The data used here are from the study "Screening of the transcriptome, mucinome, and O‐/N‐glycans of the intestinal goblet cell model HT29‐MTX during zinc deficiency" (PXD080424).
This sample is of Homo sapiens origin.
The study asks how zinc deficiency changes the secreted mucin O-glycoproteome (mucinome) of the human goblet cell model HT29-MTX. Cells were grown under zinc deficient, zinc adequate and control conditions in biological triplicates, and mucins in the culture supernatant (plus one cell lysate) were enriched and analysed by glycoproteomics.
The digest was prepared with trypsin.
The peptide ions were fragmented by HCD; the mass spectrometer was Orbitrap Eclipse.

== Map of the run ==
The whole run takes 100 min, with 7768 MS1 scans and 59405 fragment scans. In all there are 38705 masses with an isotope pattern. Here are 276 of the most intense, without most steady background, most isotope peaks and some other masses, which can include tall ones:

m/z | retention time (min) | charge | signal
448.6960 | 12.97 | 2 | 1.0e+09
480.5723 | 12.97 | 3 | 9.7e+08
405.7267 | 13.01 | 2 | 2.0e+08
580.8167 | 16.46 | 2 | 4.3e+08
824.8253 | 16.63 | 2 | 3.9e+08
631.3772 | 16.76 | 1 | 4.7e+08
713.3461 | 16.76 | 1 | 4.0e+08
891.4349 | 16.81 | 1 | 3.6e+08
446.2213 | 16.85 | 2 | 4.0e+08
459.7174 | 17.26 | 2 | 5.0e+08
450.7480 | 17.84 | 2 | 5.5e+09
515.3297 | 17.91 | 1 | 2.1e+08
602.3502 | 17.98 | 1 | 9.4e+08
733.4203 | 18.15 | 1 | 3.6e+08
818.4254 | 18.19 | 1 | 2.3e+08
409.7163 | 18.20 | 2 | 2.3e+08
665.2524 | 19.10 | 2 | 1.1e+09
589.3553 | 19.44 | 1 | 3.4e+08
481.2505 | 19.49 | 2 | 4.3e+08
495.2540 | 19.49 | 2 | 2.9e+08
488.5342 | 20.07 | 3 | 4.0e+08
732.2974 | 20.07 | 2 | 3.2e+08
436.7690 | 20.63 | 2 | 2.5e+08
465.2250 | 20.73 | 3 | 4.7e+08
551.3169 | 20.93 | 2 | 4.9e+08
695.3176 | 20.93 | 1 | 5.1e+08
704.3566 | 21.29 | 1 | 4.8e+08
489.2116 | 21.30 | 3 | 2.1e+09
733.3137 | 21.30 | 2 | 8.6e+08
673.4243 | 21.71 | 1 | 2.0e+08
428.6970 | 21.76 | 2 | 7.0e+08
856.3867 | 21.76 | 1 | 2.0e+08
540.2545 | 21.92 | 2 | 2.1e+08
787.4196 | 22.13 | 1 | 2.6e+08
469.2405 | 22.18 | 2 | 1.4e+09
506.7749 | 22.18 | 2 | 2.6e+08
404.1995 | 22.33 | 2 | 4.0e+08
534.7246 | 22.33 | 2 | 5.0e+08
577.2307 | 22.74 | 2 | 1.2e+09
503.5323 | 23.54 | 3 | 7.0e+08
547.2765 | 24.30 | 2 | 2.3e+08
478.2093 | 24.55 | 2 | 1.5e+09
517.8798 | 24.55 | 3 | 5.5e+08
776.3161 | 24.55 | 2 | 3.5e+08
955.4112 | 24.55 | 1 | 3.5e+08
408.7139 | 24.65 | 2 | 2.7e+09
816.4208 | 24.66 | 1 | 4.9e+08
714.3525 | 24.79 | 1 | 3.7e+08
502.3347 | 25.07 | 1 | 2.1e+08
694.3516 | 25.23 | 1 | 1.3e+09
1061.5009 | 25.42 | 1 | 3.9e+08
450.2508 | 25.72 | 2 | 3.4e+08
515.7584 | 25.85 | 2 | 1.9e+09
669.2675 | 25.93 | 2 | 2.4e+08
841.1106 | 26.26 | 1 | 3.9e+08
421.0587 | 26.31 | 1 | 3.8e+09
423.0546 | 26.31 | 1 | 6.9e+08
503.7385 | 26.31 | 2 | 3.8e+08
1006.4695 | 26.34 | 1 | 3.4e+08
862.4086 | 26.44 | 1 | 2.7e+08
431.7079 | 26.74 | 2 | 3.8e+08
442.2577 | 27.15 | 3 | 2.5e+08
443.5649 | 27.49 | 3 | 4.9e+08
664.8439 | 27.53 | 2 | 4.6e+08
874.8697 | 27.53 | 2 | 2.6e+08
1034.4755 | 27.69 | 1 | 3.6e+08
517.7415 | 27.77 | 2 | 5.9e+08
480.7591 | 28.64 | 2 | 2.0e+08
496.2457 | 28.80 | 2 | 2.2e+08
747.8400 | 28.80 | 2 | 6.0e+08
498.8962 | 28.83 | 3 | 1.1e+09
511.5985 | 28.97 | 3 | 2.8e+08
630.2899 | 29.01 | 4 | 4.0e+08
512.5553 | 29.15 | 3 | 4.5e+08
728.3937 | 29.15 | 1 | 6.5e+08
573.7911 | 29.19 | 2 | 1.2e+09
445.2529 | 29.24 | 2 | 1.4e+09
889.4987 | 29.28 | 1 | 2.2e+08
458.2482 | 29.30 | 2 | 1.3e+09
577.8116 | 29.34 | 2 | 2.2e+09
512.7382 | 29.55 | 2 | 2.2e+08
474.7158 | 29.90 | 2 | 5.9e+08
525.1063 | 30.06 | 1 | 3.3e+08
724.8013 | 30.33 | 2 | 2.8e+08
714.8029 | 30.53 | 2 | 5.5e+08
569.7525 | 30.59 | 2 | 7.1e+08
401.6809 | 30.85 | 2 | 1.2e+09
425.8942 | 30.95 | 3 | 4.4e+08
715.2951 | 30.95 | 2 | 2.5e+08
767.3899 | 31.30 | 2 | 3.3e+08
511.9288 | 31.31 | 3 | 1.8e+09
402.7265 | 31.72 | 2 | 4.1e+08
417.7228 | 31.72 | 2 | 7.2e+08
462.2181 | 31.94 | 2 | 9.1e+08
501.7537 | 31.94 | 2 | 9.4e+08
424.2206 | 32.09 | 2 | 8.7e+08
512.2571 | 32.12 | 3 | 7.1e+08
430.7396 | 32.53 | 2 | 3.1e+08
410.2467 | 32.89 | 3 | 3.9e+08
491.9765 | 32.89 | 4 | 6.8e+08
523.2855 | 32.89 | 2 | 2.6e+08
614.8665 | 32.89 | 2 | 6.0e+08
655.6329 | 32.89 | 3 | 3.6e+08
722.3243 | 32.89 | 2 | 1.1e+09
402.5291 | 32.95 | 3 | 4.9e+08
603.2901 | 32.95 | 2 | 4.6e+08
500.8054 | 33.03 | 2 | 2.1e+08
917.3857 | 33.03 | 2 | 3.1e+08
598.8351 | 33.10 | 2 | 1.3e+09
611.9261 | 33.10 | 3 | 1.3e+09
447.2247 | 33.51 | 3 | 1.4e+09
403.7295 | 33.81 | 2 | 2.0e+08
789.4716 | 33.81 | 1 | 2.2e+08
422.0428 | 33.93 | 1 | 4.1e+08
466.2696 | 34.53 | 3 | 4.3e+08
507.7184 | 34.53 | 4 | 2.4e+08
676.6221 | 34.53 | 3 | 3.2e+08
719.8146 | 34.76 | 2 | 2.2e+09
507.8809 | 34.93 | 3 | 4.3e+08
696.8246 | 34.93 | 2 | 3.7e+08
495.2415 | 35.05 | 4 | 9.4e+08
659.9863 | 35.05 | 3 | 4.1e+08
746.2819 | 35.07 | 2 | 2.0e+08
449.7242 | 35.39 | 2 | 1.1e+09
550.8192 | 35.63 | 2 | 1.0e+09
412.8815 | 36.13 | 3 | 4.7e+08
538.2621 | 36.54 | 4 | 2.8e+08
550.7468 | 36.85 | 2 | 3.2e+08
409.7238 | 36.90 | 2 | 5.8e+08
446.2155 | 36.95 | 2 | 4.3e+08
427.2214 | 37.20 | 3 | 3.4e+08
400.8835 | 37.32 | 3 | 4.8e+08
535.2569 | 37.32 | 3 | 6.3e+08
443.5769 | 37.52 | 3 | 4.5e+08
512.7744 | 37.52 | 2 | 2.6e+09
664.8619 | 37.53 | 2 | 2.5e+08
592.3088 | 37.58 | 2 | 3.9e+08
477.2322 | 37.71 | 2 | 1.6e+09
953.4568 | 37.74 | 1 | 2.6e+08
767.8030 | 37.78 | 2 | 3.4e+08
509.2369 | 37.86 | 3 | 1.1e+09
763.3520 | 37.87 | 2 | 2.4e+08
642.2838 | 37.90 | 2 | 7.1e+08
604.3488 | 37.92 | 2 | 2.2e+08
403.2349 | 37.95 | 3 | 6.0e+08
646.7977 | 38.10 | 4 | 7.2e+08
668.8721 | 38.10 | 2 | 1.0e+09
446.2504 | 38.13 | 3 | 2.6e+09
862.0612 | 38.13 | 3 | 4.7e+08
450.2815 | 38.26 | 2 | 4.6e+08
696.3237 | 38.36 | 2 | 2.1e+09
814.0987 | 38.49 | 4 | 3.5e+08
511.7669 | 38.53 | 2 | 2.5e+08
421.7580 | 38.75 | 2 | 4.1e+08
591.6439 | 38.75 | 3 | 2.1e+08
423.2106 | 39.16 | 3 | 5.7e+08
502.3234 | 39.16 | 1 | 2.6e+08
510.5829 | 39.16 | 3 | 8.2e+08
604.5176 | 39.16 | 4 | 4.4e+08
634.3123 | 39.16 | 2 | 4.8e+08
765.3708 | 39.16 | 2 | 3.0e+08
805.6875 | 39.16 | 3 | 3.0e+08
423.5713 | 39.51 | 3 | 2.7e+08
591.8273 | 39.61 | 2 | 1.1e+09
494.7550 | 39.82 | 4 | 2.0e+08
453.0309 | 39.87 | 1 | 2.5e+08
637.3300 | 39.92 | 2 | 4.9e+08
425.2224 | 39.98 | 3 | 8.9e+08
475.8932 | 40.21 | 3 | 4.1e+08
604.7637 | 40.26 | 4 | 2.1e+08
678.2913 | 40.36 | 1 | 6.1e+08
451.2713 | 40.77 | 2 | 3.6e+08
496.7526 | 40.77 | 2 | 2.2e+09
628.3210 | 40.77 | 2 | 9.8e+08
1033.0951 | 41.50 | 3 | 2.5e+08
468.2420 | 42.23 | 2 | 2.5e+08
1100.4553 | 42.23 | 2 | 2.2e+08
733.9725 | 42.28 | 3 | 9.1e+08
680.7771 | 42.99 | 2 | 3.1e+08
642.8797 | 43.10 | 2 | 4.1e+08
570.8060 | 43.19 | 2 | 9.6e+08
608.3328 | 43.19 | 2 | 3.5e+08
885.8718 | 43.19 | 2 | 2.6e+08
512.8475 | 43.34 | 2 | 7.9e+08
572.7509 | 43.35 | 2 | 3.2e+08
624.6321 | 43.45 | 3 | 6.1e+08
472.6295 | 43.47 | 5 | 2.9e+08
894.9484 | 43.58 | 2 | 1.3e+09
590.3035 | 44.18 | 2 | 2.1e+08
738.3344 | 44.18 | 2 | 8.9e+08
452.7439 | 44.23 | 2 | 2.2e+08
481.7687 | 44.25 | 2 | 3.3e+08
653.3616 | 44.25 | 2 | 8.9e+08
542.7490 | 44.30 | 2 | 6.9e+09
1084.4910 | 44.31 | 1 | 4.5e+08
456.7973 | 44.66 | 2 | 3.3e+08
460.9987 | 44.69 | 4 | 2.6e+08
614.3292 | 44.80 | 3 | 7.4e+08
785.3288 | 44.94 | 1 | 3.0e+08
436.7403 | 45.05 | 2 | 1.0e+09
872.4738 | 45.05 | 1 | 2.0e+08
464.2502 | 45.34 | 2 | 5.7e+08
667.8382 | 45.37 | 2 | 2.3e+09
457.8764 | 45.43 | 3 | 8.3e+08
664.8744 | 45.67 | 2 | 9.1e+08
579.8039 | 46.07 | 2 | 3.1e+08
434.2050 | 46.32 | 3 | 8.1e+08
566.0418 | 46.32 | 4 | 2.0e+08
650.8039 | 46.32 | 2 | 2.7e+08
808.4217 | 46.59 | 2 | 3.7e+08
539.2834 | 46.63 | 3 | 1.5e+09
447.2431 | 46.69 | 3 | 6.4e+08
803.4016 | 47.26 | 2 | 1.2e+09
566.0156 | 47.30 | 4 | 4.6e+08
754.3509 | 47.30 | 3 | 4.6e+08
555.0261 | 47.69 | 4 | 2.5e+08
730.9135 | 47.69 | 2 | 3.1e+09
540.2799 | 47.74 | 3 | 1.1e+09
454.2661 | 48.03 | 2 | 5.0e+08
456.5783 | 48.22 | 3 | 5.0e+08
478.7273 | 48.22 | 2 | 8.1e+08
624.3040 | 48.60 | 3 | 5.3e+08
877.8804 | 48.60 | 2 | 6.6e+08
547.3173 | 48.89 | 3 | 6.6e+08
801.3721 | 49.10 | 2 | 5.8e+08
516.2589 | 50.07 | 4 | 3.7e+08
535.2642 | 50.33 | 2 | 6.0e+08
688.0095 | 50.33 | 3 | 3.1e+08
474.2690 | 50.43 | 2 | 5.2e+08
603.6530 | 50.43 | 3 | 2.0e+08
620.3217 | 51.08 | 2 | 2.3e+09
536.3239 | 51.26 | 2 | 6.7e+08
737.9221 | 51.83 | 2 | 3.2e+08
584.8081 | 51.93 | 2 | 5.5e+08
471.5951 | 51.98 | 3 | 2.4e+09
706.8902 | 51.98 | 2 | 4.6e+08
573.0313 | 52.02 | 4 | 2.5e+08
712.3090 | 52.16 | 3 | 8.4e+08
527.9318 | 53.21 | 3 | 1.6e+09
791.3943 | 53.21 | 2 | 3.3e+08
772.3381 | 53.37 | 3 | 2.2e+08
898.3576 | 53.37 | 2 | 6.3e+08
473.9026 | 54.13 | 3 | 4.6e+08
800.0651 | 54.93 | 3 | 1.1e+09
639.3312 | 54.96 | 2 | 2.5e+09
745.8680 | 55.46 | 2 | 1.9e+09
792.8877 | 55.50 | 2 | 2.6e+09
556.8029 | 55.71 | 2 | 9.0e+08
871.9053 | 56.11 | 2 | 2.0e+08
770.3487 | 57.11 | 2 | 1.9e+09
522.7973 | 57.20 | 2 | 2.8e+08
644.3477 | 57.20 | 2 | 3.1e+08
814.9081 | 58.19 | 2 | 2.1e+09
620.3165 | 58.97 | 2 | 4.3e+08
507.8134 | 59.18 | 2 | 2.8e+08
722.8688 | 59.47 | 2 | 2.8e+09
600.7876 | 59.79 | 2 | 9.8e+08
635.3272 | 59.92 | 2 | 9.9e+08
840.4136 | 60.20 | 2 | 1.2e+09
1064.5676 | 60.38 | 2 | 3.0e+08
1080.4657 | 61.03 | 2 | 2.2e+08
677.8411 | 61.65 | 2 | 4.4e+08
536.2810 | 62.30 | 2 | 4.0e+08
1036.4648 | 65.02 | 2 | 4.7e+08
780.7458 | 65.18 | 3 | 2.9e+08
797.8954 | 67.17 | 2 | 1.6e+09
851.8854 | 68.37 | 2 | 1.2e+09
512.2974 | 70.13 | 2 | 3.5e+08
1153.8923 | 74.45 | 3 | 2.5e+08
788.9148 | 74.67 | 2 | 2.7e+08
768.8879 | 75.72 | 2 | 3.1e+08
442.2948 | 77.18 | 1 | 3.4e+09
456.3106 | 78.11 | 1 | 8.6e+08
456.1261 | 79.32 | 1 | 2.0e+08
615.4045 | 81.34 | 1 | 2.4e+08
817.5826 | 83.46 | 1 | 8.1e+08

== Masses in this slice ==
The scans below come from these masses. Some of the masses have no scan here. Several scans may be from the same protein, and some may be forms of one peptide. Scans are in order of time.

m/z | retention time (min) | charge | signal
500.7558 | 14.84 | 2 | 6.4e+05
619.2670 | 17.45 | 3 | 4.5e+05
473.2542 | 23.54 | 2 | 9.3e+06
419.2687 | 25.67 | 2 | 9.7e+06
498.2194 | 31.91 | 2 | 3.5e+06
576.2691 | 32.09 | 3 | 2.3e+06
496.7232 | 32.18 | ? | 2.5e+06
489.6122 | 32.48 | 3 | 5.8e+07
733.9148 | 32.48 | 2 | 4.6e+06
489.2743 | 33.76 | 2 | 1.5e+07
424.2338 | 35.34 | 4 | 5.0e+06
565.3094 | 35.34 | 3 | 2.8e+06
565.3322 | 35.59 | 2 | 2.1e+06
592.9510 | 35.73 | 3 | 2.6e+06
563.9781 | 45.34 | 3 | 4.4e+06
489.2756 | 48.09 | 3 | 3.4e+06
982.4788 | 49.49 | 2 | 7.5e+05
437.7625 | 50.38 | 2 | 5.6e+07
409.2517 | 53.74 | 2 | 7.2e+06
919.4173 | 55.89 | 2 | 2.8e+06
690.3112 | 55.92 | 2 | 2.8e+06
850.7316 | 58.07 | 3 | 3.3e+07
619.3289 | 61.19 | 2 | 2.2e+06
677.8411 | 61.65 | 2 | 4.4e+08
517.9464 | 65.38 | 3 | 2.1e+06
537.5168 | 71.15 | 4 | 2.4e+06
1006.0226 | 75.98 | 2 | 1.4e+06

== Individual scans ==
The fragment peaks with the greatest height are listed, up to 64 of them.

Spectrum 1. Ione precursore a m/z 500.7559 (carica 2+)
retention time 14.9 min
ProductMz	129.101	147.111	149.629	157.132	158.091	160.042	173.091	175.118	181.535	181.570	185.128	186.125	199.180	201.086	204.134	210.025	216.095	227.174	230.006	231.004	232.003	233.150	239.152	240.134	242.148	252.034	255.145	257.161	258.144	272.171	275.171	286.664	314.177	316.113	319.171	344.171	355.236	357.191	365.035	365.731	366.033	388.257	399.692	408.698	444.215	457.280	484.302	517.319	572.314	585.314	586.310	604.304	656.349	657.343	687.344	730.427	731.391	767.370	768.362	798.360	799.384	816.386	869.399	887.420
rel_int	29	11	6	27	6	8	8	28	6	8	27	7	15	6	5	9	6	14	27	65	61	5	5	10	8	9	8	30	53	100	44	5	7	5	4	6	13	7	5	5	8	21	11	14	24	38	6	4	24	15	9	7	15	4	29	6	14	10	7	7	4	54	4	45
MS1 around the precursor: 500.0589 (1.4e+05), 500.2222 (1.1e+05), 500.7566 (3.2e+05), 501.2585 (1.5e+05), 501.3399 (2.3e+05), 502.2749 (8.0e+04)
Peak identities: y(1) at 175.12, y(2) at 272.17, y(4) at 457.28, y(5) at 572.31, y(5)^2 at 286.66, y(6) at 687.34, y(6)^2 at 344.17, y(7) at 816.39, y(7)^2 at 408.70, y(8) at 887.42, y(8)^2 at 444.22, b(2) at 185.13, b(3) at 314.18, y(1)-17 at 158.09, y(2)-17 at 255.15, y(7)-18 at 798.36, y(7)-18^2 at 399.69, y(8)-18 at 869.40, a(2) at 157.13, internal-AE-28 at 173.09, internal-GK at 186.13, internal-AE at 201.09, internal-AED at 316.11
Proposed peptide: IAEDDGKPR, 0.99
Source protein: Dystroglycan 1 (DAG1, Q14118)

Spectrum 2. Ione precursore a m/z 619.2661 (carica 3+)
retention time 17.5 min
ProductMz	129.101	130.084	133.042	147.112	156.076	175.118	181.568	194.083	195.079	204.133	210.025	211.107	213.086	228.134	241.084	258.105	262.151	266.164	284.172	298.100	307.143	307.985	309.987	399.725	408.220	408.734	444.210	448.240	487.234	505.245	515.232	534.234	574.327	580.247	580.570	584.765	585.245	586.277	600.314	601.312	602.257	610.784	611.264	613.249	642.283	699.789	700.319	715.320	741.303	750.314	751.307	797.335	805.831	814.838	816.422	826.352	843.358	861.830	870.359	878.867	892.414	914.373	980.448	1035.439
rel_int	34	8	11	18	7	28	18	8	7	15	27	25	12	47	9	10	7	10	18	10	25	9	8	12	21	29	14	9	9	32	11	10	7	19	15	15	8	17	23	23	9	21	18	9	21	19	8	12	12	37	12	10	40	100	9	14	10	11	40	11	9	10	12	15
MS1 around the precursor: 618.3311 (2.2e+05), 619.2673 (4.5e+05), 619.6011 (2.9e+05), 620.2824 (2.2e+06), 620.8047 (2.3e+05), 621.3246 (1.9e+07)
Peak identities: y(1) at 147.11, y(2) at 284.17, y(3) at 444.21, y(4) at 515.23, y(5) at 586.28, y(6) at 715.32, y(8) at 980.45, y(9)^2 at 534.23, y(10)^2 at 584.77, y(11)^2 at 642.28, y(12)^2 at 699.79, y(13)^2 at 750.31, y(14)^2 at 814.84, y(15)^2 at 878.87, b(2) at 228.13, y(1)-18 at 129.10, y(1)-17 at 130.08, y(2)-18 at 266.16, y(7)-17 at 826.35, y(13)-18^2 at 741.30, y(14)-18^2 at 805.83, y(15)-17^2 at 870.36, b(2)-17 at 211.11, internal-C[Carbamidomethyl]H at 298.10, imm. C(cam) at 133.04
Proposed peptide: VQETDDTSHQEAAC[Carbamidomethyl]HK, 0.99
Source protein: Alpha-1-antiproteinase (SERPINA1, P34955, Bos taurus), a common contaminant

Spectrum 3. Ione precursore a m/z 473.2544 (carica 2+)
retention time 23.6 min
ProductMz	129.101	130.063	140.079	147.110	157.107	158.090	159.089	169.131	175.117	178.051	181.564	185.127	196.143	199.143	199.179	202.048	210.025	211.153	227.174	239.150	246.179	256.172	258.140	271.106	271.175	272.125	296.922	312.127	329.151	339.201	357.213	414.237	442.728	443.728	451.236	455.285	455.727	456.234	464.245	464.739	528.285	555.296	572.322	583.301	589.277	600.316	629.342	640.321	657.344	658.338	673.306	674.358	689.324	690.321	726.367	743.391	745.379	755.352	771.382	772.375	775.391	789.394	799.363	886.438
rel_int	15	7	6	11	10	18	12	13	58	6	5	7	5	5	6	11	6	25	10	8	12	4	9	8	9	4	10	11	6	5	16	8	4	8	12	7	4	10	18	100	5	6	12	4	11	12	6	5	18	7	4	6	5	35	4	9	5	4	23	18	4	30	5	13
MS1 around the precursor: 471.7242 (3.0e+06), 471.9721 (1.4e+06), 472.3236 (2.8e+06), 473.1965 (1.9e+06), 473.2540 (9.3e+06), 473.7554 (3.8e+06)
Peak identities: y(1) at 175.12, y(5) at 589.28, y(6) at 690.32, y(7) at 789.39, b(2) at 256.17, b(3) at 357.21, b(4) at 414.24, b(5) at 600.32, b(6) at 657.34, b(7) at 771.38, y(1)-18 at 157.11, y(1)-17 at 158.09, y(3)-17 at 329.15, y(6)-17 at 673.31, y(7)-17 at 772.38, b(2)-17 at 239.15, b(5)-17 at 583.30, b(6)-17 at 640.32, a(5) at 572.32, a(6) at 629.34, a(7) at 743.39, precursor-18^2 at 464.25, precursor-17^2 at 464.74, internal-VTG at 258.14, imm. W at 159.09
Proposed peptide: RVTGWGNR, 0.99
Source protein: Prothrombin (F2, P00735, Bos taurus), a common contaminant

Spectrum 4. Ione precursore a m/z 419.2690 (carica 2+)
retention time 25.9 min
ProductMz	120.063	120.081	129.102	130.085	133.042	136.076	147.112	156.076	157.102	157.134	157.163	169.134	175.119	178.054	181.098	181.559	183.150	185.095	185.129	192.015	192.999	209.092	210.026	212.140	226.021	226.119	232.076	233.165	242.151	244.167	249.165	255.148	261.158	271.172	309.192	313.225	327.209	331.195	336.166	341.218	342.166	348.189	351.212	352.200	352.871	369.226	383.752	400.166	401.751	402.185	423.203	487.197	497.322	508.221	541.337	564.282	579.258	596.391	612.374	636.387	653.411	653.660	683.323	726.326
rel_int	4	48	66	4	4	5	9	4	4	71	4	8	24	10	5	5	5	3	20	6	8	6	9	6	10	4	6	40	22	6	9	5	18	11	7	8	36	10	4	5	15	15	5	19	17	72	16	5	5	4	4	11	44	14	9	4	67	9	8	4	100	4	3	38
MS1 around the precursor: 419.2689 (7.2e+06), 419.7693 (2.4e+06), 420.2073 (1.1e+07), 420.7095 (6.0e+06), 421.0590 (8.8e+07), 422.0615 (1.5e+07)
Peak identities: y(1) at 175.12, y(3) at 369.23, y(4) at 497.32, y(4)^2 at 249.17, y(5) at 596.39, y(6) at 653.41, y(6)^2 at 327.21, y(7)^2 at 383.75, b(2) at 185.13, b(3) at 242.15, b(4) at 341.22, y(2)-17 at 255.15, y(3)-17 at 352.20, y(6)-17 at 636.39, a(2) at 157.13, a(4) at 313.23
Proposed peptide: AIGVKPPR, 0.99
Source protein: Transitional endoplasmic reticulum ATPase (VCP, P55072)

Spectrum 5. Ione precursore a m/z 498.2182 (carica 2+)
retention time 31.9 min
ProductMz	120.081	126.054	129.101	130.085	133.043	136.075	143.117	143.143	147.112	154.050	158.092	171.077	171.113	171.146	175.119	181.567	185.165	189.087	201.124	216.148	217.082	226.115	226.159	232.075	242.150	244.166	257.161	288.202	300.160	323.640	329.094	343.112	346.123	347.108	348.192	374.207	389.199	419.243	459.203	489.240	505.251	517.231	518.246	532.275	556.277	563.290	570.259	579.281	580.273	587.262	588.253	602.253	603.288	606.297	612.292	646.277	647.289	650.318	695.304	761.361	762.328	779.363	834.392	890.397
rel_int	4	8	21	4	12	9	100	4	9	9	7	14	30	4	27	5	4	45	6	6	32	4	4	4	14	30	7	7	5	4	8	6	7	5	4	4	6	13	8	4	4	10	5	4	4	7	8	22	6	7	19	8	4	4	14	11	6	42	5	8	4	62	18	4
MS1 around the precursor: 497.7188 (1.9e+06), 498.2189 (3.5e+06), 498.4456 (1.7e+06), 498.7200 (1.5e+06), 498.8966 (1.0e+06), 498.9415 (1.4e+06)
Peak identities: y(1) at 175.12, y(2) at 288.20, y(3) at 419.24, y(4) at 579.28, y(5) at 650.32, y(6) at 779.36, b(2) at 217.08, b(3) at 346.12, y(1)-17 at 158.09, y(6)-17 at 762.33, y(7)-18 at 890.40, a(2) at 189.09, imm. C(cam) at 133.04
Proposed peptide: SEEAC[Carbamidomethyl]MLR, 0.99
Source protein: Kunitz-type protease inhibitor 2 (SPINT2, O43291)

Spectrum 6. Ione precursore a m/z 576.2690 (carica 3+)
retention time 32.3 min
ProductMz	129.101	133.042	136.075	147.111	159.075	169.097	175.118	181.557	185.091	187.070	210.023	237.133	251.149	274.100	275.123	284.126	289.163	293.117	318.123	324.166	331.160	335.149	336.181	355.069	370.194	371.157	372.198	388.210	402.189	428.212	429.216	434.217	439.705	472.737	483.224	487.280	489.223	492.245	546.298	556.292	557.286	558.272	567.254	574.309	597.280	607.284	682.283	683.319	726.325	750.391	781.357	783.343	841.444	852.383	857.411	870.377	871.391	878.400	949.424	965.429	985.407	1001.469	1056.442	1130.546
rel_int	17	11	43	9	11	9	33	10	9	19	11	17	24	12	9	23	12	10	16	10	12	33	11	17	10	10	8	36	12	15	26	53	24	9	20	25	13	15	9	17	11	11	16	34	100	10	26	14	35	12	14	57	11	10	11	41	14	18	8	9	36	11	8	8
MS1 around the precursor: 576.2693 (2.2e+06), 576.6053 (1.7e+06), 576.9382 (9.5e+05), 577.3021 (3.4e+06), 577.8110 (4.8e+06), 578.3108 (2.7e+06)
Peak identities: y(1) at 175.12, y(2) at 335.15, y(3) at 434.22, y(4) at 597.28, y(5) at 726.33, y(6) at 783.34, y(7) at 870.38, y(8) at 985.41, y(9) at 1056.44, b(2) at 251.15, b(3) at 388.21, b(4) at 487.28, b(5) at 574.31, b(6)^2 at 336.18, b(8)^2 at 429.22, b(9)^2 at 472.74, b(10) at 1001.47, y(2)-17 at 318.12, b(3)-18 at 370.19, b(5)-18 at 556.29, b(10)-18^2 at 492.25, internal-PA at 169.10, internal-SP at 185.09, internal-HV at 237.13, internal-HH at 275.12, internal-PAD at 284.13, internal-HVS at 324.17, imm. C(cam) at 133.04, imm. Y at 136.08
Proposed peptide: LHHVSPADSGEYVC[Carbamidomethyl]R, 0.99
Source protein: Basement membrane-specific heparan sulfate proteoglycan core protein (HSPG2, P98160)
Likely co-fragmented peptide: GESPVDYDGGR, 2+, precursor 576.25. Ions: b(2) at 187.07, y(3) at 289.16, b(4) at 371.16, y(5) at 567.25, y(8) at 878.40, y(9) at 965.43

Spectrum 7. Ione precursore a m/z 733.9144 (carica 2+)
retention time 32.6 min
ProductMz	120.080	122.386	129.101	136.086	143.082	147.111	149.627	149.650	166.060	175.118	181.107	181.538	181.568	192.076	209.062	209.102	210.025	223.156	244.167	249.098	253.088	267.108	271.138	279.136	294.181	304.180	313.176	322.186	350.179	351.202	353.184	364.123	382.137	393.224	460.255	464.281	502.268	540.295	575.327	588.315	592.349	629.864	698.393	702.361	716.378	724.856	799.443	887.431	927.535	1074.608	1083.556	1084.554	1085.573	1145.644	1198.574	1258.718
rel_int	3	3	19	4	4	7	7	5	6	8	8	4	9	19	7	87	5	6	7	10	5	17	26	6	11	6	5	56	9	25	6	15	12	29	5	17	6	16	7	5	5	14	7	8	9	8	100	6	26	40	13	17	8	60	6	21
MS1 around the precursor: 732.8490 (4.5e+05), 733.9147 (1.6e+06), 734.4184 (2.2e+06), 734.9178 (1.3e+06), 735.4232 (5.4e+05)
Peak identities: y(1) at 147.11, y(5) at 575.33, y(9) at 1074.61, y(10) at 1145.64, y(11) at 1258.72, y(11)^2 at 629.86, y(12)^2 at 698.39, b(2) at 209.10, b(3) at 322.19, b(4) at 393.22, y(1)-18 at 129.10, b(3)-18 at 304.18, a(2) at 181.11
Proposed peptide: AHLAISWLRSNAK, 0.99
Source protein: Lon protease homolog 2, peroxisomal (LONP2, Q86WA8)

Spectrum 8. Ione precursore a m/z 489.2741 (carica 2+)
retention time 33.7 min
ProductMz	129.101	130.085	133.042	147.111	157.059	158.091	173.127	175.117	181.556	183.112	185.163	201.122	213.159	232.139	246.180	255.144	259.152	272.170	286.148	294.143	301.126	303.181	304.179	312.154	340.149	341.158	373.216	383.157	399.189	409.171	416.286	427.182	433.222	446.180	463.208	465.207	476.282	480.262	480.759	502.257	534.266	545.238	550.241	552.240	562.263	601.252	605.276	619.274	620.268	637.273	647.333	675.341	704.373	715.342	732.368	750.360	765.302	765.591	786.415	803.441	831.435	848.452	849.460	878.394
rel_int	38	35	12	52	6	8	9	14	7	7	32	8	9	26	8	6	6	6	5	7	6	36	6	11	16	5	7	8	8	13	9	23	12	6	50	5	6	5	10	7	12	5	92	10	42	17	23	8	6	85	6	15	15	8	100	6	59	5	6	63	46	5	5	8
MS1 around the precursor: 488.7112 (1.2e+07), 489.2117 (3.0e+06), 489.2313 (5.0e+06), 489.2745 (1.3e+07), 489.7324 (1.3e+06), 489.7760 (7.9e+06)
Peak identities: y(1) at 147.11, y(2) at 246.18, y(4) at 416.29, b(2) at 304.18, b(3) at 433.22, b(4) at 562.26, b(5) at 675.34, b(6) at 732.37, b(7) at 831.44, y(1)-18 at 129.10, y(1)-17 at 130.09, y(7)-18 at 803.44, b(4)-17 at 545.24, b(6)-17 at 715.34, a(4) at 534.27, a(6) at 704.37, precursor-18^2 at 480.26, precursor-17^2 at 480.76
Proposed peptide: RFEELGVK, 0.99
Source protein: Lactoylglutathione lyase (GLO1, Q04760)

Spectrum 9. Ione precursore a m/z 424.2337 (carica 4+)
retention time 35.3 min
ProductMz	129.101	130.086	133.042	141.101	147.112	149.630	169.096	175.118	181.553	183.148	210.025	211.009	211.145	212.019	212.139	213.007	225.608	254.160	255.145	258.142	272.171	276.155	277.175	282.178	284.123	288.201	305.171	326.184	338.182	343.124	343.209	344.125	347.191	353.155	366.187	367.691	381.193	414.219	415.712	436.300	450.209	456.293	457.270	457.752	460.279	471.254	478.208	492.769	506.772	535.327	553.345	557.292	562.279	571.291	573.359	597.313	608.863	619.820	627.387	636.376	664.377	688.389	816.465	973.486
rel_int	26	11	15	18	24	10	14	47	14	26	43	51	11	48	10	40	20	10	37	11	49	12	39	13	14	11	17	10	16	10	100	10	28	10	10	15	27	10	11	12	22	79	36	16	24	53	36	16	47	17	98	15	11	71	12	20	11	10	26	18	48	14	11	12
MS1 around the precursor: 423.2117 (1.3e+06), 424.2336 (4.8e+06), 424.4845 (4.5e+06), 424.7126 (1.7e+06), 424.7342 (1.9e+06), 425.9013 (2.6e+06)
Peak identities: y(1) at 175.12, y(2) at 272.17, y(3) at 343.21, y(4) at 456.29, y(5) at 553.35, y(5)^2 at 277.18, y(11)^2 at 608.86, b(2) at 169.10, b(3) at 284.12, b(5) at 478.21, b(7)^2 at 366.19, b(9)^2 at 471.25, b(10)^2 at 506.77, b(10)^3 at 338.18, b(11)^2 at 571.29, b(11)^3 at 381.19, b(12)^2 at 619.82, y(2)-18 at 254.16, y(2)-17 at 255.15, y(3)-17 at 326.18, y(6)-18 at 664.38, b(11)-18^2 at 562.28, a(2) at 141.10, a(5) at 450.21, internal-PL-28 at 183.15, internal-PL at 211.15
Proposed peptide: PADGHPRPLAEPLAPR, 0.99
Source protein: Beta-1,3-N-acetylglucosaminyltransferase lunatic fringe (LFNG, Q8NES3)

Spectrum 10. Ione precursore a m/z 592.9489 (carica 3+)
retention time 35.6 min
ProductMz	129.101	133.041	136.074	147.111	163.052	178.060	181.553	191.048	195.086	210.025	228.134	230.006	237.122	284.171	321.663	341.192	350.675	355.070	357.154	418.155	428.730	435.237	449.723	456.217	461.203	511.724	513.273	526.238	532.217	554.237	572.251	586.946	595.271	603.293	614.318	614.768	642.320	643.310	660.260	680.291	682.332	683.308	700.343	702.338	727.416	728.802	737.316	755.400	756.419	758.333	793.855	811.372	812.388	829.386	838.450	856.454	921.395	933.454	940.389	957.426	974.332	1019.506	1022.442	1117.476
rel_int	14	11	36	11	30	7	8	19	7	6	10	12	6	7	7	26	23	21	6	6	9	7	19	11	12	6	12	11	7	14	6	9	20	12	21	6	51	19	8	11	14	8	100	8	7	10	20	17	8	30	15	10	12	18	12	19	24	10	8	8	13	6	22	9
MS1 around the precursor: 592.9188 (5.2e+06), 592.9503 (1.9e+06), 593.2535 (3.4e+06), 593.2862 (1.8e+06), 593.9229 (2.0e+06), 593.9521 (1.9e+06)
Peak identities: y(1) at 147.11, y(3) at 435.24, y(4) at 595.27, y(5) at 758.33, y(6) at 921.40, y(6)^2 at 461.20, y(7) at 1022.44, y(7)^2 at 511.72, b(4) at 513.27, b(5) at 642.32, b(5)^2 at 321.66, b(6) at 755.40, b(7) at 856.45, b(7)^2 at 428.73, b(8) at 1019.51, y(1)-18 at 129.10, b(7)-18 at 838.45, precursor-18^3 at 586.95, imm. C(cam) at 133.04, imm. Y at 136.07
Proposed peptide: LRENELTYYC[Carbamidomethyl]C[Carbamidomethyl]KK, 0.90
Source protein: CD59 glycoprotein (CD59, P13987)

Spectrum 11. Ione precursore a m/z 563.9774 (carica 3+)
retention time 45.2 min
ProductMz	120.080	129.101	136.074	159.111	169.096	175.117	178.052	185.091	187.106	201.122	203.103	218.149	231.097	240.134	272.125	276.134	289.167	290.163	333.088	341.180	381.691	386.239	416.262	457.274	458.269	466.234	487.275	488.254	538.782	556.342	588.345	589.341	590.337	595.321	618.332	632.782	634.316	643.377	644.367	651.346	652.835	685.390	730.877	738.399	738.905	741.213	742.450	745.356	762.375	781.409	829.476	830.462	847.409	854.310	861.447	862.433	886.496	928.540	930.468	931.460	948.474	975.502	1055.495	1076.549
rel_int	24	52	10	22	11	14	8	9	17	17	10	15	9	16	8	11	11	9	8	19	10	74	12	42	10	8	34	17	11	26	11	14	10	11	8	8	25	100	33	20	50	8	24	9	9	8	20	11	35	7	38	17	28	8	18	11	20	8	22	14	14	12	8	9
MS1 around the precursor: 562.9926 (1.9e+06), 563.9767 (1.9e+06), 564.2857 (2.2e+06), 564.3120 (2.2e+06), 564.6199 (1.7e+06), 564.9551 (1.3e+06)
Peak identities: y(2) at 218.15, y(4) at 386.24, y(5) at 457.27, y(6) at 556.34, y(7) at 643.38, y(8) at 742.45, y(9) at 829.48, y(10) at 928.54, y(15)^2 at 781.41, b(5) at 634.32, b(6) at 762.38, b(6)^2 at 381.69, b(7) at 861.45, b(8) at 948.47, b(12)^2 at 652.84, y(1)-18 at 129.10, y(2)-17 at 201.12, b(3)-18 at 341.18, b(6)-17 at 745.36, b(8)-18 at 930.47, internal-VS-28 at 159.11, internal-AP at 169.10, internal-VS at 187.11, internal-APA at 240.13, internal-QF at 276.13, imm. F at 120.08
Proposed peptide: KTEQFQVSVSVAPAAK, 0.99
Source protein: Inter-alpha-trypsin inhibitor heavy chain H4 (ITIH4, Q3T052, Bos taurus), a common contaminant
Likely co-fragmented peptide: ETGVDLTKDNMALQR, 3+, precursor 564.29. Ions: y(1) at 175.12, b(2) at 231.10, y(3) at 416.26, y(5) at 618.33, y(7) at 847.41, y(8) at 975.50, y(9) at 1076.55

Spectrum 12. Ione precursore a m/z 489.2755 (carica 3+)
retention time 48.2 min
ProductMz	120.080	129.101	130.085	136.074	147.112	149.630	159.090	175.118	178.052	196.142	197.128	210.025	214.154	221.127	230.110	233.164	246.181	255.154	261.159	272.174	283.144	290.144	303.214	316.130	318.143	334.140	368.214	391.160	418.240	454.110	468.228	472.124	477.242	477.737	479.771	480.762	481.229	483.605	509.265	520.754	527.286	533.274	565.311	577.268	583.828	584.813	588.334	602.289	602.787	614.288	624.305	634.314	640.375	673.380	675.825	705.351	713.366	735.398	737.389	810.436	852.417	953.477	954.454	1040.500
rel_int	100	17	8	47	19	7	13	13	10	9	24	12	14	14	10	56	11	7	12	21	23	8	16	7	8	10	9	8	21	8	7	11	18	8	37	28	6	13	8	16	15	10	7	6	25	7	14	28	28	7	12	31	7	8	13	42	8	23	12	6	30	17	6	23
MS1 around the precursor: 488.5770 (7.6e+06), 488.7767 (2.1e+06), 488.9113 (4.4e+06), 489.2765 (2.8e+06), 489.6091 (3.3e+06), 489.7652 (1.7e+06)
Peak identities: y(1) at 175.12, y(2) at 272.17, y(5) at 673.38, y(6) at 810.44, y(9)^2 at 527.29, y(10)^2 at 583.83, y(11)^2 at 640.38, b(8) at 953.48, b(8)^2 at 477.24, b(8)-18^2 at 468.23, precursor-17^3 at 483.61, imm. W at 159.09
Proposed peptide: WLLTAAHC[Carbamidomethyl]LKPR, 0.99
Source protein: Kallikrein-11 (KLK11, Q9UBX7)

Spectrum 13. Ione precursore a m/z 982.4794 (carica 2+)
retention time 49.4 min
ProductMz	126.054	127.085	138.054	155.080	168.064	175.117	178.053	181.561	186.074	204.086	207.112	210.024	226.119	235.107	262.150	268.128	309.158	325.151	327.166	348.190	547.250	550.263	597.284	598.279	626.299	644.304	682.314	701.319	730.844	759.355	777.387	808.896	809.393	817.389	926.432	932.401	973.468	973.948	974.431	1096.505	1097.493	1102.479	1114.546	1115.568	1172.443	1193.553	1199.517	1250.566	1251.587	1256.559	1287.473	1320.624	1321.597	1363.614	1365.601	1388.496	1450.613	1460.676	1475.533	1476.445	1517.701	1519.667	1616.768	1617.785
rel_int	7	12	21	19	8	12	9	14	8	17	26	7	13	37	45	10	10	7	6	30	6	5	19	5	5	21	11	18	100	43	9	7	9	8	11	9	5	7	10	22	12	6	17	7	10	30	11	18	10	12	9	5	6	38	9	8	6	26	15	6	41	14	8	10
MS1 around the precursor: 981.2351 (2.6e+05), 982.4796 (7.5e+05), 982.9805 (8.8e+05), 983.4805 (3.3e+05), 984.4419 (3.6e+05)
Peak identities: y(1) at 175.12, y(2) at 262.15, y(5) at 547.25, y(6) at 644.30, y(7) at 701.32, y(9) at 926.43, y(11) at 1096.51, y(12) at 1193.55, y(12)^2 at 597.28, y(13) at 1250.57, y(14) at 1363.61, y(14)^2 at 682.31, y(15) at 1460.68, y(15)^2 at 730.84, y(16) at 1517.70, y(16)^2 at 759.36, y(17) at 1616.77, y(17)^2 at 808.90, b(2) at 235.11, b(3) at 348.19, y(6)-18 at 626.30, a(2) at 207.11, precursor-18^2 at 973.47, precursor-17^2 at 973.95, internal-GP-28 at 127.09, internal-GP at 155.08, internal-PQ at 226.12, internal-GPP[Oxidation] at 268.13, internal-GPP[Oxidation]G at 325.15, internal-PP[Oxidation]GPQG at 550.26, y(17)^2 13C at 809.39, y(17) 13C at 1617.79
Proposed peptide: SFIVGPP[Oxidation]GPP[Oxidation]GPQGPP[Oxidation]GDSR, 0.75
Source protein: Collagen alpha-1(XVII) chain (COL17A1, Q9UMD9), if the peptide is right

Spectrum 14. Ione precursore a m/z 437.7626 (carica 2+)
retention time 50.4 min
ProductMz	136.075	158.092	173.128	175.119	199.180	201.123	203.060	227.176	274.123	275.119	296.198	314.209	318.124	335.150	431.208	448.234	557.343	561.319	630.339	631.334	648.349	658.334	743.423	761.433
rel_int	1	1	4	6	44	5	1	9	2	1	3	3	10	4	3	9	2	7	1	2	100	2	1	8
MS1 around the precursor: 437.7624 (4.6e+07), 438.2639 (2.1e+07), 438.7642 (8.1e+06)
Peak identities: y(1) at 175.12, y(2) at 335.15, y(3) at 448.23, y(4) at 561.32, y(5) at 648.35, y(6) at 761.43, b(2) at 227.18, b(3) at 314.21, y(1)-17 at 158.09, y(2)-17 at 318.12, y(3)-17 at 431.21, y(5)-18 at 630.34, y(6)-18 at 743.42, b(3)-18 at 296.20, a(2) at 199.18, internal-IS-28 at 173.13, internal-IS at 201.12, internal-IC[Carbamidomethyl] at 274.12
Proposed peptide: LISLIC[Carbamidomethyl]R, 0.99
Source protein: Podocalyxin (PODXL, O00592)

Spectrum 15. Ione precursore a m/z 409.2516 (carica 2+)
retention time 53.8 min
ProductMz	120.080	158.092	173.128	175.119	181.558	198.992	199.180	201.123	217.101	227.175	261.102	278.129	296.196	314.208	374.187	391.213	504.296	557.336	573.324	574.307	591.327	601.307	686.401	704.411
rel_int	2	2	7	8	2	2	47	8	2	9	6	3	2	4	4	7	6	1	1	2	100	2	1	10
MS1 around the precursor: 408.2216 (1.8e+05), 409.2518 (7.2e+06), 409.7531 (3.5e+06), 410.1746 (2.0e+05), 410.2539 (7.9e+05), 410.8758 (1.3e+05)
Against scan 14, this peptide measures about 57.02 Da lighter. Recurring here: that scan's b(2), b(3) and y(1). Shifted by that mass: scan 14's y(2) to 278.13, y(3) to 391.21, y(4) to 504.30, y(5) to 591.33, y(6) to 704.41.
Peak identities: y(1) at 175.12, y(2) at 278.13, y(3) at 391.21, y(4) at 504.30, y(5) at 591.33, y(6) at 704.41, b(2) at 227.18, b(3) at 314.21, y(1)-17 at 158.09, y(2)-17 at 261.10, y(3)-17 at 374.19, y(5)-18 at 573.32, y(5)-17 at 574.31, y(6)-18 at 686.40, b(3)-18 at 296.20, a(2) at 199.18, internal-IS-28 at 173.13, internal-IS at 201.12, internal-IC at 217.10
Proposed peptide: LISLICR, 0.99
Source protein: Podocalyxin (PODXL, O00592)

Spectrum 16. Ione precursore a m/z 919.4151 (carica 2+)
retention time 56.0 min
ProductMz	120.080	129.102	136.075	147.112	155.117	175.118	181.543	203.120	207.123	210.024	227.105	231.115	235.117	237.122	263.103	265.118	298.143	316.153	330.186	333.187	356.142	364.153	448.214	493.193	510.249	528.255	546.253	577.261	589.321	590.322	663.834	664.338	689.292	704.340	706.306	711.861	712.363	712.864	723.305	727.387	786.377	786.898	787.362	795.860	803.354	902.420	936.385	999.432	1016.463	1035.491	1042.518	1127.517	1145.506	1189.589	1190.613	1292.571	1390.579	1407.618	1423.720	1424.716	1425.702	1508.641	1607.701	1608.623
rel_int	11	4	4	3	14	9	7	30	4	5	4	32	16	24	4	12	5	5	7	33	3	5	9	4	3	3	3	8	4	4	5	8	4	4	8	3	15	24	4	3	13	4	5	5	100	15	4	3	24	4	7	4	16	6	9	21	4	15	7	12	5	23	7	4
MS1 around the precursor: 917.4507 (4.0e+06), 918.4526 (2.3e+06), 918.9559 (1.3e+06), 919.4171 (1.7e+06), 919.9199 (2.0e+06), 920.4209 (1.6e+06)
Peak identities: y(1) at 175.12, y(3) at 333.19, y(4) at 448.21, y(5) at 577.26, y(6) at 706.31, y(7) at 803.35, y(8) at 902.42, y(9) at 1016.46, y(10) at 1145.51, y(11) at 1292.57, y(12) at 1407.62, y(13) at 1508.64, y(14) at 1607.70, b(2) at 231.12, b(3) at 330.19, b(5) at 546.25, b(9) at 1035.49, y(9)-17 at 999.43, y(10)-18 at 1127.52, y(12)-17 at 1390.58, y(14)-17^2 at 795.86, b(5)-18 at 528.26, a(2) at 203.12, internal-DF at 263.10, internal-PEE at 356.14, internal-TDF at 364.15, internal-TDFE at 493.19, imm. F at 120.08
Proposed peptide: VMVTDFENVPEEDGTR, 0.99
Source protein: Proprotein convertase subtilisin/kexin type 9 (PCSK9, Q8NBP7)

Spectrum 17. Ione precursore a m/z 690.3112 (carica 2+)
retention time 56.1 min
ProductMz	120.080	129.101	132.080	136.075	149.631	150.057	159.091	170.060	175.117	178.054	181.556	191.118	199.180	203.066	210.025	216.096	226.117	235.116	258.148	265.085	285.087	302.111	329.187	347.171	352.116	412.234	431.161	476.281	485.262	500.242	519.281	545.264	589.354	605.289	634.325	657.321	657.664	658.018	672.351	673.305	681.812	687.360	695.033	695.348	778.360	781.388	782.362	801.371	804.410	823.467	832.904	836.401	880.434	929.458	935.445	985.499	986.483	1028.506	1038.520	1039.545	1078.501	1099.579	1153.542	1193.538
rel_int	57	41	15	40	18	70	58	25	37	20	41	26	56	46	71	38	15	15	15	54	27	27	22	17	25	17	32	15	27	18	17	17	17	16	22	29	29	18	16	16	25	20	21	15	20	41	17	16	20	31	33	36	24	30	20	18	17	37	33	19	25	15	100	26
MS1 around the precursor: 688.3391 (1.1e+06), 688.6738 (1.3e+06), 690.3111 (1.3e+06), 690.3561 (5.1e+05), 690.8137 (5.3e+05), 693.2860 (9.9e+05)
Peak identities: y(1) at 150.06, y(2) at 265.09, y(3) at 352.12, y(10) at 1078.50, y(11) at 1193.54, b(2) at 302.11, b(3) at 431.16, b(6) at 801.37, b(9) at 1028.51, imm. W at 159.09
Proposed peptide: WDELKEAGVSDM, 0.99
Source protein: Podocalyxin (PODXL, O00592)

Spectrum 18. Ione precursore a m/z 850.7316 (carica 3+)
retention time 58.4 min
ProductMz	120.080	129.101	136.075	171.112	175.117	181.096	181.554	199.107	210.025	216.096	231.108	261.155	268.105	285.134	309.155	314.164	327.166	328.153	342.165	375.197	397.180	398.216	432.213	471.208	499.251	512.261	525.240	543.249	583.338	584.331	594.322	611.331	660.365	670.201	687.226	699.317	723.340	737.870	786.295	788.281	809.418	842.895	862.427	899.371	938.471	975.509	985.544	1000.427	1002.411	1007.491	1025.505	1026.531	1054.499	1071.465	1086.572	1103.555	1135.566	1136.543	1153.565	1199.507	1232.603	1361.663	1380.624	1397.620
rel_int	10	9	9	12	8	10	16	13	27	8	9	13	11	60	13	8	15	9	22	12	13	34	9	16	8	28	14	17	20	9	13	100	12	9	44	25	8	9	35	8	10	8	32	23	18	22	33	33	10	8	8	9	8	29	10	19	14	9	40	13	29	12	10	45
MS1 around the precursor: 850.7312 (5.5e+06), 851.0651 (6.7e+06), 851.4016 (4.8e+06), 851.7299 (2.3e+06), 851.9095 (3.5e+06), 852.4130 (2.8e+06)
Peak identities: no ion series assigned
Proposed peptide: unidentified

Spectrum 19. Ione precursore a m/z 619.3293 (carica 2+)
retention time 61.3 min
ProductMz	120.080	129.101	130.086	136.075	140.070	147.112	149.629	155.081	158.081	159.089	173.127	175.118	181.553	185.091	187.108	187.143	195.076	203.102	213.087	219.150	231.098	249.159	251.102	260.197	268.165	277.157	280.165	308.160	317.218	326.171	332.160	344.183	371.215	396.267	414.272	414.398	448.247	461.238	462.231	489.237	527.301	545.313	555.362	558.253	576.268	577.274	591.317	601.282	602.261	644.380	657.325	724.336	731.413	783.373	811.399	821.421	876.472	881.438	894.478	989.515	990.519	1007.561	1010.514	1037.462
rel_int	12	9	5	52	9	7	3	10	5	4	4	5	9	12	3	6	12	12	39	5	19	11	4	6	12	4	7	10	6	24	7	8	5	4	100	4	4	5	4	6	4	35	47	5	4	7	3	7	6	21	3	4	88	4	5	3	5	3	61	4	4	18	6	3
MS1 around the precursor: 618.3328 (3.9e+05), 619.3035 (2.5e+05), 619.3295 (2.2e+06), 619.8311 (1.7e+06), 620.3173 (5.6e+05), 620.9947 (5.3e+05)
Peak identities: y(1) at 147.11, y(2) at 260.20, y(3) at 317.22, y(4) at 414.27, y(5) at 545.31, y(6) at 644.38, y(7) at 731.41, y(8) at 894.48, y(9) at 1007.56, b(2) at 231.10, b(3) at 344.18, y(1)-18 at 129.10, y(1)-17 at 130.09, y(8)-18 at 876.47, b(2)-18 at 213.09, b(3)-18 at 326.17, b(4)-18 at 489.24, b(5)-18 at 576.27, a(2) at 203.10, internal-PG at 155.08, internal-SV at 187.11, internal-LY-28 at 249.16, internal-YS at 251.10, internal-PGL at 268.17, internal-LY at 277.16, imm. Y at 136.08
Proposed peptide: ETLYSVMPGLK, 0.99
Source protein: Inter-alpha-trypsin inhibitor heavy chain H4 (ITIH4, Q3T052, Bos taurus), a common contaminant

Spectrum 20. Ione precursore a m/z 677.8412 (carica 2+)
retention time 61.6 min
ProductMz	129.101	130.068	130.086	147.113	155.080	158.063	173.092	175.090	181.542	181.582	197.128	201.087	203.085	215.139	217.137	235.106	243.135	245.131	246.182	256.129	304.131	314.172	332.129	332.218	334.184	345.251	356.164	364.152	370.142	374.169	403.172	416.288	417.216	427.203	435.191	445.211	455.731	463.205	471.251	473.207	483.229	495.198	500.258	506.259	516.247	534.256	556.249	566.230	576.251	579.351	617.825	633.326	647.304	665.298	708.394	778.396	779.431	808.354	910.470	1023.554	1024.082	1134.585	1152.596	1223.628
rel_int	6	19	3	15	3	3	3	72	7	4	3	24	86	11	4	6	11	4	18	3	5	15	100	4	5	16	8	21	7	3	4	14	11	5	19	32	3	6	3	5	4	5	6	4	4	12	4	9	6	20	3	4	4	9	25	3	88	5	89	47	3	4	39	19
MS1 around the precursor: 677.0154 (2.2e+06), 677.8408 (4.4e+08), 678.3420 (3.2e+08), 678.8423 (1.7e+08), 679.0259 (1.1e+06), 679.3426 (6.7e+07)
Peak identities: y(1) at 147.11, y(2) at 246.18, y(3) at 345.25, y(10) at 1152.60, y(11) at 1223.63, b(2) at 203.09, y(1)-18 at 129.10, y(1)-17 at 130.09, y(10)-18 at 1134.59, a(2) at 175.09, internal-DVV at 314.17
Proposed peptide: MAAQENHIDVVK, 0.25
Source protein: Ankyrin-2 (ANK2, Q01484), if the peptide is right

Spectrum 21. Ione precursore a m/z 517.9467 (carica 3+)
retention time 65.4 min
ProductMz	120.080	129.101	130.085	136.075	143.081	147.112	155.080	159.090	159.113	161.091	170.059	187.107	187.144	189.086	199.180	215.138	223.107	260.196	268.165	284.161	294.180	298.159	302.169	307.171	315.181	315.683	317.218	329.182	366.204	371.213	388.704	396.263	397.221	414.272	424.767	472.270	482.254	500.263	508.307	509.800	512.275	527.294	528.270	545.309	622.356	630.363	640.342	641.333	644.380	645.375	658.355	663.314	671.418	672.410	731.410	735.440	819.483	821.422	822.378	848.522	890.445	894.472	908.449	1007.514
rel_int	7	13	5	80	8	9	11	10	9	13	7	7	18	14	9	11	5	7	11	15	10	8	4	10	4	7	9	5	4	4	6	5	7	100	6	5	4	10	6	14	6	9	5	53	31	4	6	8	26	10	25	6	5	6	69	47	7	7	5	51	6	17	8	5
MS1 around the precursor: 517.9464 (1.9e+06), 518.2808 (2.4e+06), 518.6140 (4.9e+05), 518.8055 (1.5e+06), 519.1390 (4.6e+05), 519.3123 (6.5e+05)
Against scan 19, this peptide measures about 314.17 Da heavier. The peaks in common include scan 19's y(1), y(2), y(3), y(4), y(5), y(6), y(7) and y(8). Shifted by that mass: that scan's b(3) to 658.36 (b(5) here).
Peak identities: y(1) at 147.11, y(2) at 260.20, y(3) at 317.22, y(3)^2 at 159.11, y(4) at 414.27, y(5) at 545.31, y(6) at 644.38, y(7) at 731.41, y(7)^2 at 366.20, y(8) at 894.47, b(2) at 315.18, b(5) at 658.36, b(6) at 821.42, b(7) at 908.45, b(8) at 1007.51, y(1)-18 at 129.10, y(1)-17 at 130.09, b(2)-17 at 298.16, b(5)-18 at 640.34, b(5)-17 at 641.33, b(7)-18 at 890.45, a(5) at 630.36, precursor-17^3 at 512.28, internal-PG at 155.08, internal-SV at 187.11, internal-TL-28 at 187.14, internal-TL at 215.14, internal-PGL at 268.17, imm. Y at 136.08, imm. W at 159.09
Proposed peptide: WKETLYSVMPGLK, 0.99
Source protein: Inter-alpha-trypsin inhibitor heavy chain H4 (ITIH4, Q3T052, Bos taurus), a common contaminant

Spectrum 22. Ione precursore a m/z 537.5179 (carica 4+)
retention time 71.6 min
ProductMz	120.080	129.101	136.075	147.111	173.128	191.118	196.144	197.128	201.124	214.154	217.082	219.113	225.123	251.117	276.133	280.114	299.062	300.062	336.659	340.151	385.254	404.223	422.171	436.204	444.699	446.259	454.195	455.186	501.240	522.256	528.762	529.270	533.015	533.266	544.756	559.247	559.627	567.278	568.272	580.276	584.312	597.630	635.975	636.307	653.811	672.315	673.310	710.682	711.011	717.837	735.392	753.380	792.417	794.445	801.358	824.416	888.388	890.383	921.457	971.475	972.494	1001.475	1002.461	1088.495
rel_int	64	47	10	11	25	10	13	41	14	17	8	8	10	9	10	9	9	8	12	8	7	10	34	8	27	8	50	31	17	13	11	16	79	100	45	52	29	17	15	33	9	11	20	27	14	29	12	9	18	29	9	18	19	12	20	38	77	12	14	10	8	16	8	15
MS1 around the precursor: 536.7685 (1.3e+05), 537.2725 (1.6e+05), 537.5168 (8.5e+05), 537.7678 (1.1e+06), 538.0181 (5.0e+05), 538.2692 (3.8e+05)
Peak identities: y(1) at 147.11, y(3) at 422.17, y(4)^2 at 280.11, y(5) at 672.32, y(5)^2 at 336.66, y(6) at 801.36, y(7) at 888.39, y(7)^2 at 444.70, y(8) at 1001.48, y(8)^2 at 501.24, y(9) at 1088.50, y(9)^2 at 544.76, y(10)^2 at 580.28, y(11)^2 at 653.81, y(11)^3 at 436.20, y(13)^2 at 717.84, y(16)^3 at 597.63, y(17)^3 at 635.98, y(1)-18 at 129.10, b(2)-17 at 225.12, b(3)-17 at 340.15, b(4)-18 at 454.20, b(5)-18 at 567.28, b(7)-17 at 753.38, b(8)-17 at 824.42, b(9)-17 at 971.48, a(2) at 214.15, precursor-18^4 at 533.02, precursor-17^4 at 533.27, internal-SL-28 at 173.13, internal-AF-28 at 191.12, internal-SL at 201.12, internal-SE at 217.08, internal-AF at 219.11, internal-GAF at 276.13, imm. F at 120.08, y(17)^3 13C at 636.31
Proposed peptide: QLDDLKGAFASLSELHC[Carbamidomethyl]DK, 0.99
Source protein: Hemoglobin fetal subunit beta (P02081, Bos taurus) (or a close relative), a common contaminant

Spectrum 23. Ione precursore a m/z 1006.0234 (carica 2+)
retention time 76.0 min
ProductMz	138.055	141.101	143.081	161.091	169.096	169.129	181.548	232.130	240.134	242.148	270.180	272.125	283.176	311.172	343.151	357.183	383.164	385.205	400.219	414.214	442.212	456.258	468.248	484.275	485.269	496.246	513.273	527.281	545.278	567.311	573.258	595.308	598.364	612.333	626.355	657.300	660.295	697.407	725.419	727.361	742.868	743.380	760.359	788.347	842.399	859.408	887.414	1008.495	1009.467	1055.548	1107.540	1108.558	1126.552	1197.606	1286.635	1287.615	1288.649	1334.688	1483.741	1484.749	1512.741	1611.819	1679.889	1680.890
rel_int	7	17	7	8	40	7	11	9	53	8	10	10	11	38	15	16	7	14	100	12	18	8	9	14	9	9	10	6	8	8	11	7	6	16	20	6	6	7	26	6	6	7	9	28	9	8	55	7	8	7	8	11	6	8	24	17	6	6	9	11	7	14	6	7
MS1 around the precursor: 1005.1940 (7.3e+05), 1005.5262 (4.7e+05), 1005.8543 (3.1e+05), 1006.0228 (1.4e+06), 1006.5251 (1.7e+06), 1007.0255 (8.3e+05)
Peak identities: y(2) at 161.09, y(3) at 232.13, y(5) at 400.22, y(15) at 1286.64, b(2) at 242.15, b(3) at 357.18, b(5) at 513.27, b(6) at 626.36, b(7) at 725.42, b(16) at 1512.74, b(17) at 1611.82, y(2)-18 at 143.08, b(5)-17 at 496.25, a(5) at 485.27, internal-PAA at 240.13, internal-VGL at 270.18, internal-DVG at 272.13, internal-PAAA at 311.17, internal-DVGL at 385.21, internal-PMGGV at 442.21
Proposed peptide: IQDVGLVPMGGVMSGAVPAAAA, 0.90
Source protein: Large ribosomal subunit protein bL12m (MRPL12, P52815)

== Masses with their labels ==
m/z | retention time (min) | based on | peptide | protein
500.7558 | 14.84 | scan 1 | IAEDDGKPR | DAG1
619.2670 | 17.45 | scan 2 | VQETDDTSHQEAAC[Carbamidomethyl]HK | SERPINA1 of Bos taurus, a contaminant
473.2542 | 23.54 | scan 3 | RVTGWGNR | F2 of Bos taurus, a contaminant
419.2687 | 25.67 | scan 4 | AIGVKPPR | VCP
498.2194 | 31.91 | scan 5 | SEEAC[Carbamidomethyl]MLR | SPINT2
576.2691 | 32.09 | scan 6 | LHHVSPADSGEYVC[Carbamidomethyl]R | HSPG2
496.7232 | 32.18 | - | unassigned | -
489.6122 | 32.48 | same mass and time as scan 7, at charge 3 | AHLAISWLRSNAK | LONP2
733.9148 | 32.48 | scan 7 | AHLAISWLRSNAK | LONP2
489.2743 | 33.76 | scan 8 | RFEELGVK | GLO1
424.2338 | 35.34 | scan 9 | PADGHPRPLAEPLAPR | LFNG
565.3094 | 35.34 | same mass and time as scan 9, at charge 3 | PADGHPRPLAEPLAPR | LFNG
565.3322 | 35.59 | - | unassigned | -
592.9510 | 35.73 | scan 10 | LRENELTYYC[Carbamidomethyl]C[Carbamidomethyl]KK | CD59
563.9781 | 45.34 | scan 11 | KTEQFQVSVSVAPAAK | ITIH4 of Bos taurus, a contaminant
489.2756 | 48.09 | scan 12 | WLLTAAHC[Carbamidomethyl]LKPR | KLK11
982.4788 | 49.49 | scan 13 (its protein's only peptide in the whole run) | SFIVGPP[Oxidation]GPP[Oxidation]GPQGPP[Oxidation]GDSR (uncertain) | COL17A1, if the peptide is right (rests on one peptide)
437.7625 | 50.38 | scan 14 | LISLIC[Carbamidomethyl]R | PODXL
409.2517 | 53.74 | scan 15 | LISLICR | PODXL
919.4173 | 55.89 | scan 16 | VMVTDFENVPEEDGTR | PCSK9
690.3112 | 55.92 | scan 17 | WDELKEAGVSDM | PODXL
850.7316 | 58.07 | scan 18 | unassigned | -
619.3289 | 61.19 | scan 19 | ETLYSVMPGLK | ITIH4 of Bos taurus, a contaminant
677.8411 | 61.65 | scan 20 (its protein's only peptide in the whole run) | MAAQENHIDVVK (only a guess) | ANK2, if the peptide is right (rests on one peptide)
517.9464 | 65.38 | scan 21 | WKETLYSVMPGLK | ITIH4 of Bos taurus, a contaminant
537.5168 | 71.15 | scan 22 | QLDDLKGAFASLSELHC[Carbamidomethyl]DK | Hemoglobin fetal subunit beta (P02081) of Bos taurus (or a close relative), a contaminant
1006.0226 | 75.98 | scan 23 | IQDVGLVPMGGVMSGAVPAAAA | MRPL12

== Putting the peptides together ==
- Scans 11, 19 and 21: 3 peptides of Inter-alpha-trypsin inhibitor heavy chain H4 (ITIH4, Q3T052, Bos taurus), a common contaminant. These scans cover residues 125-140 and 800-812 of its 916 residues.
- Scans 14, 15 and 17: 2 peptides of Podocalyxin (PODXL, O00592). These scans cover residues 376-382 and 432-443 of its 558 residues.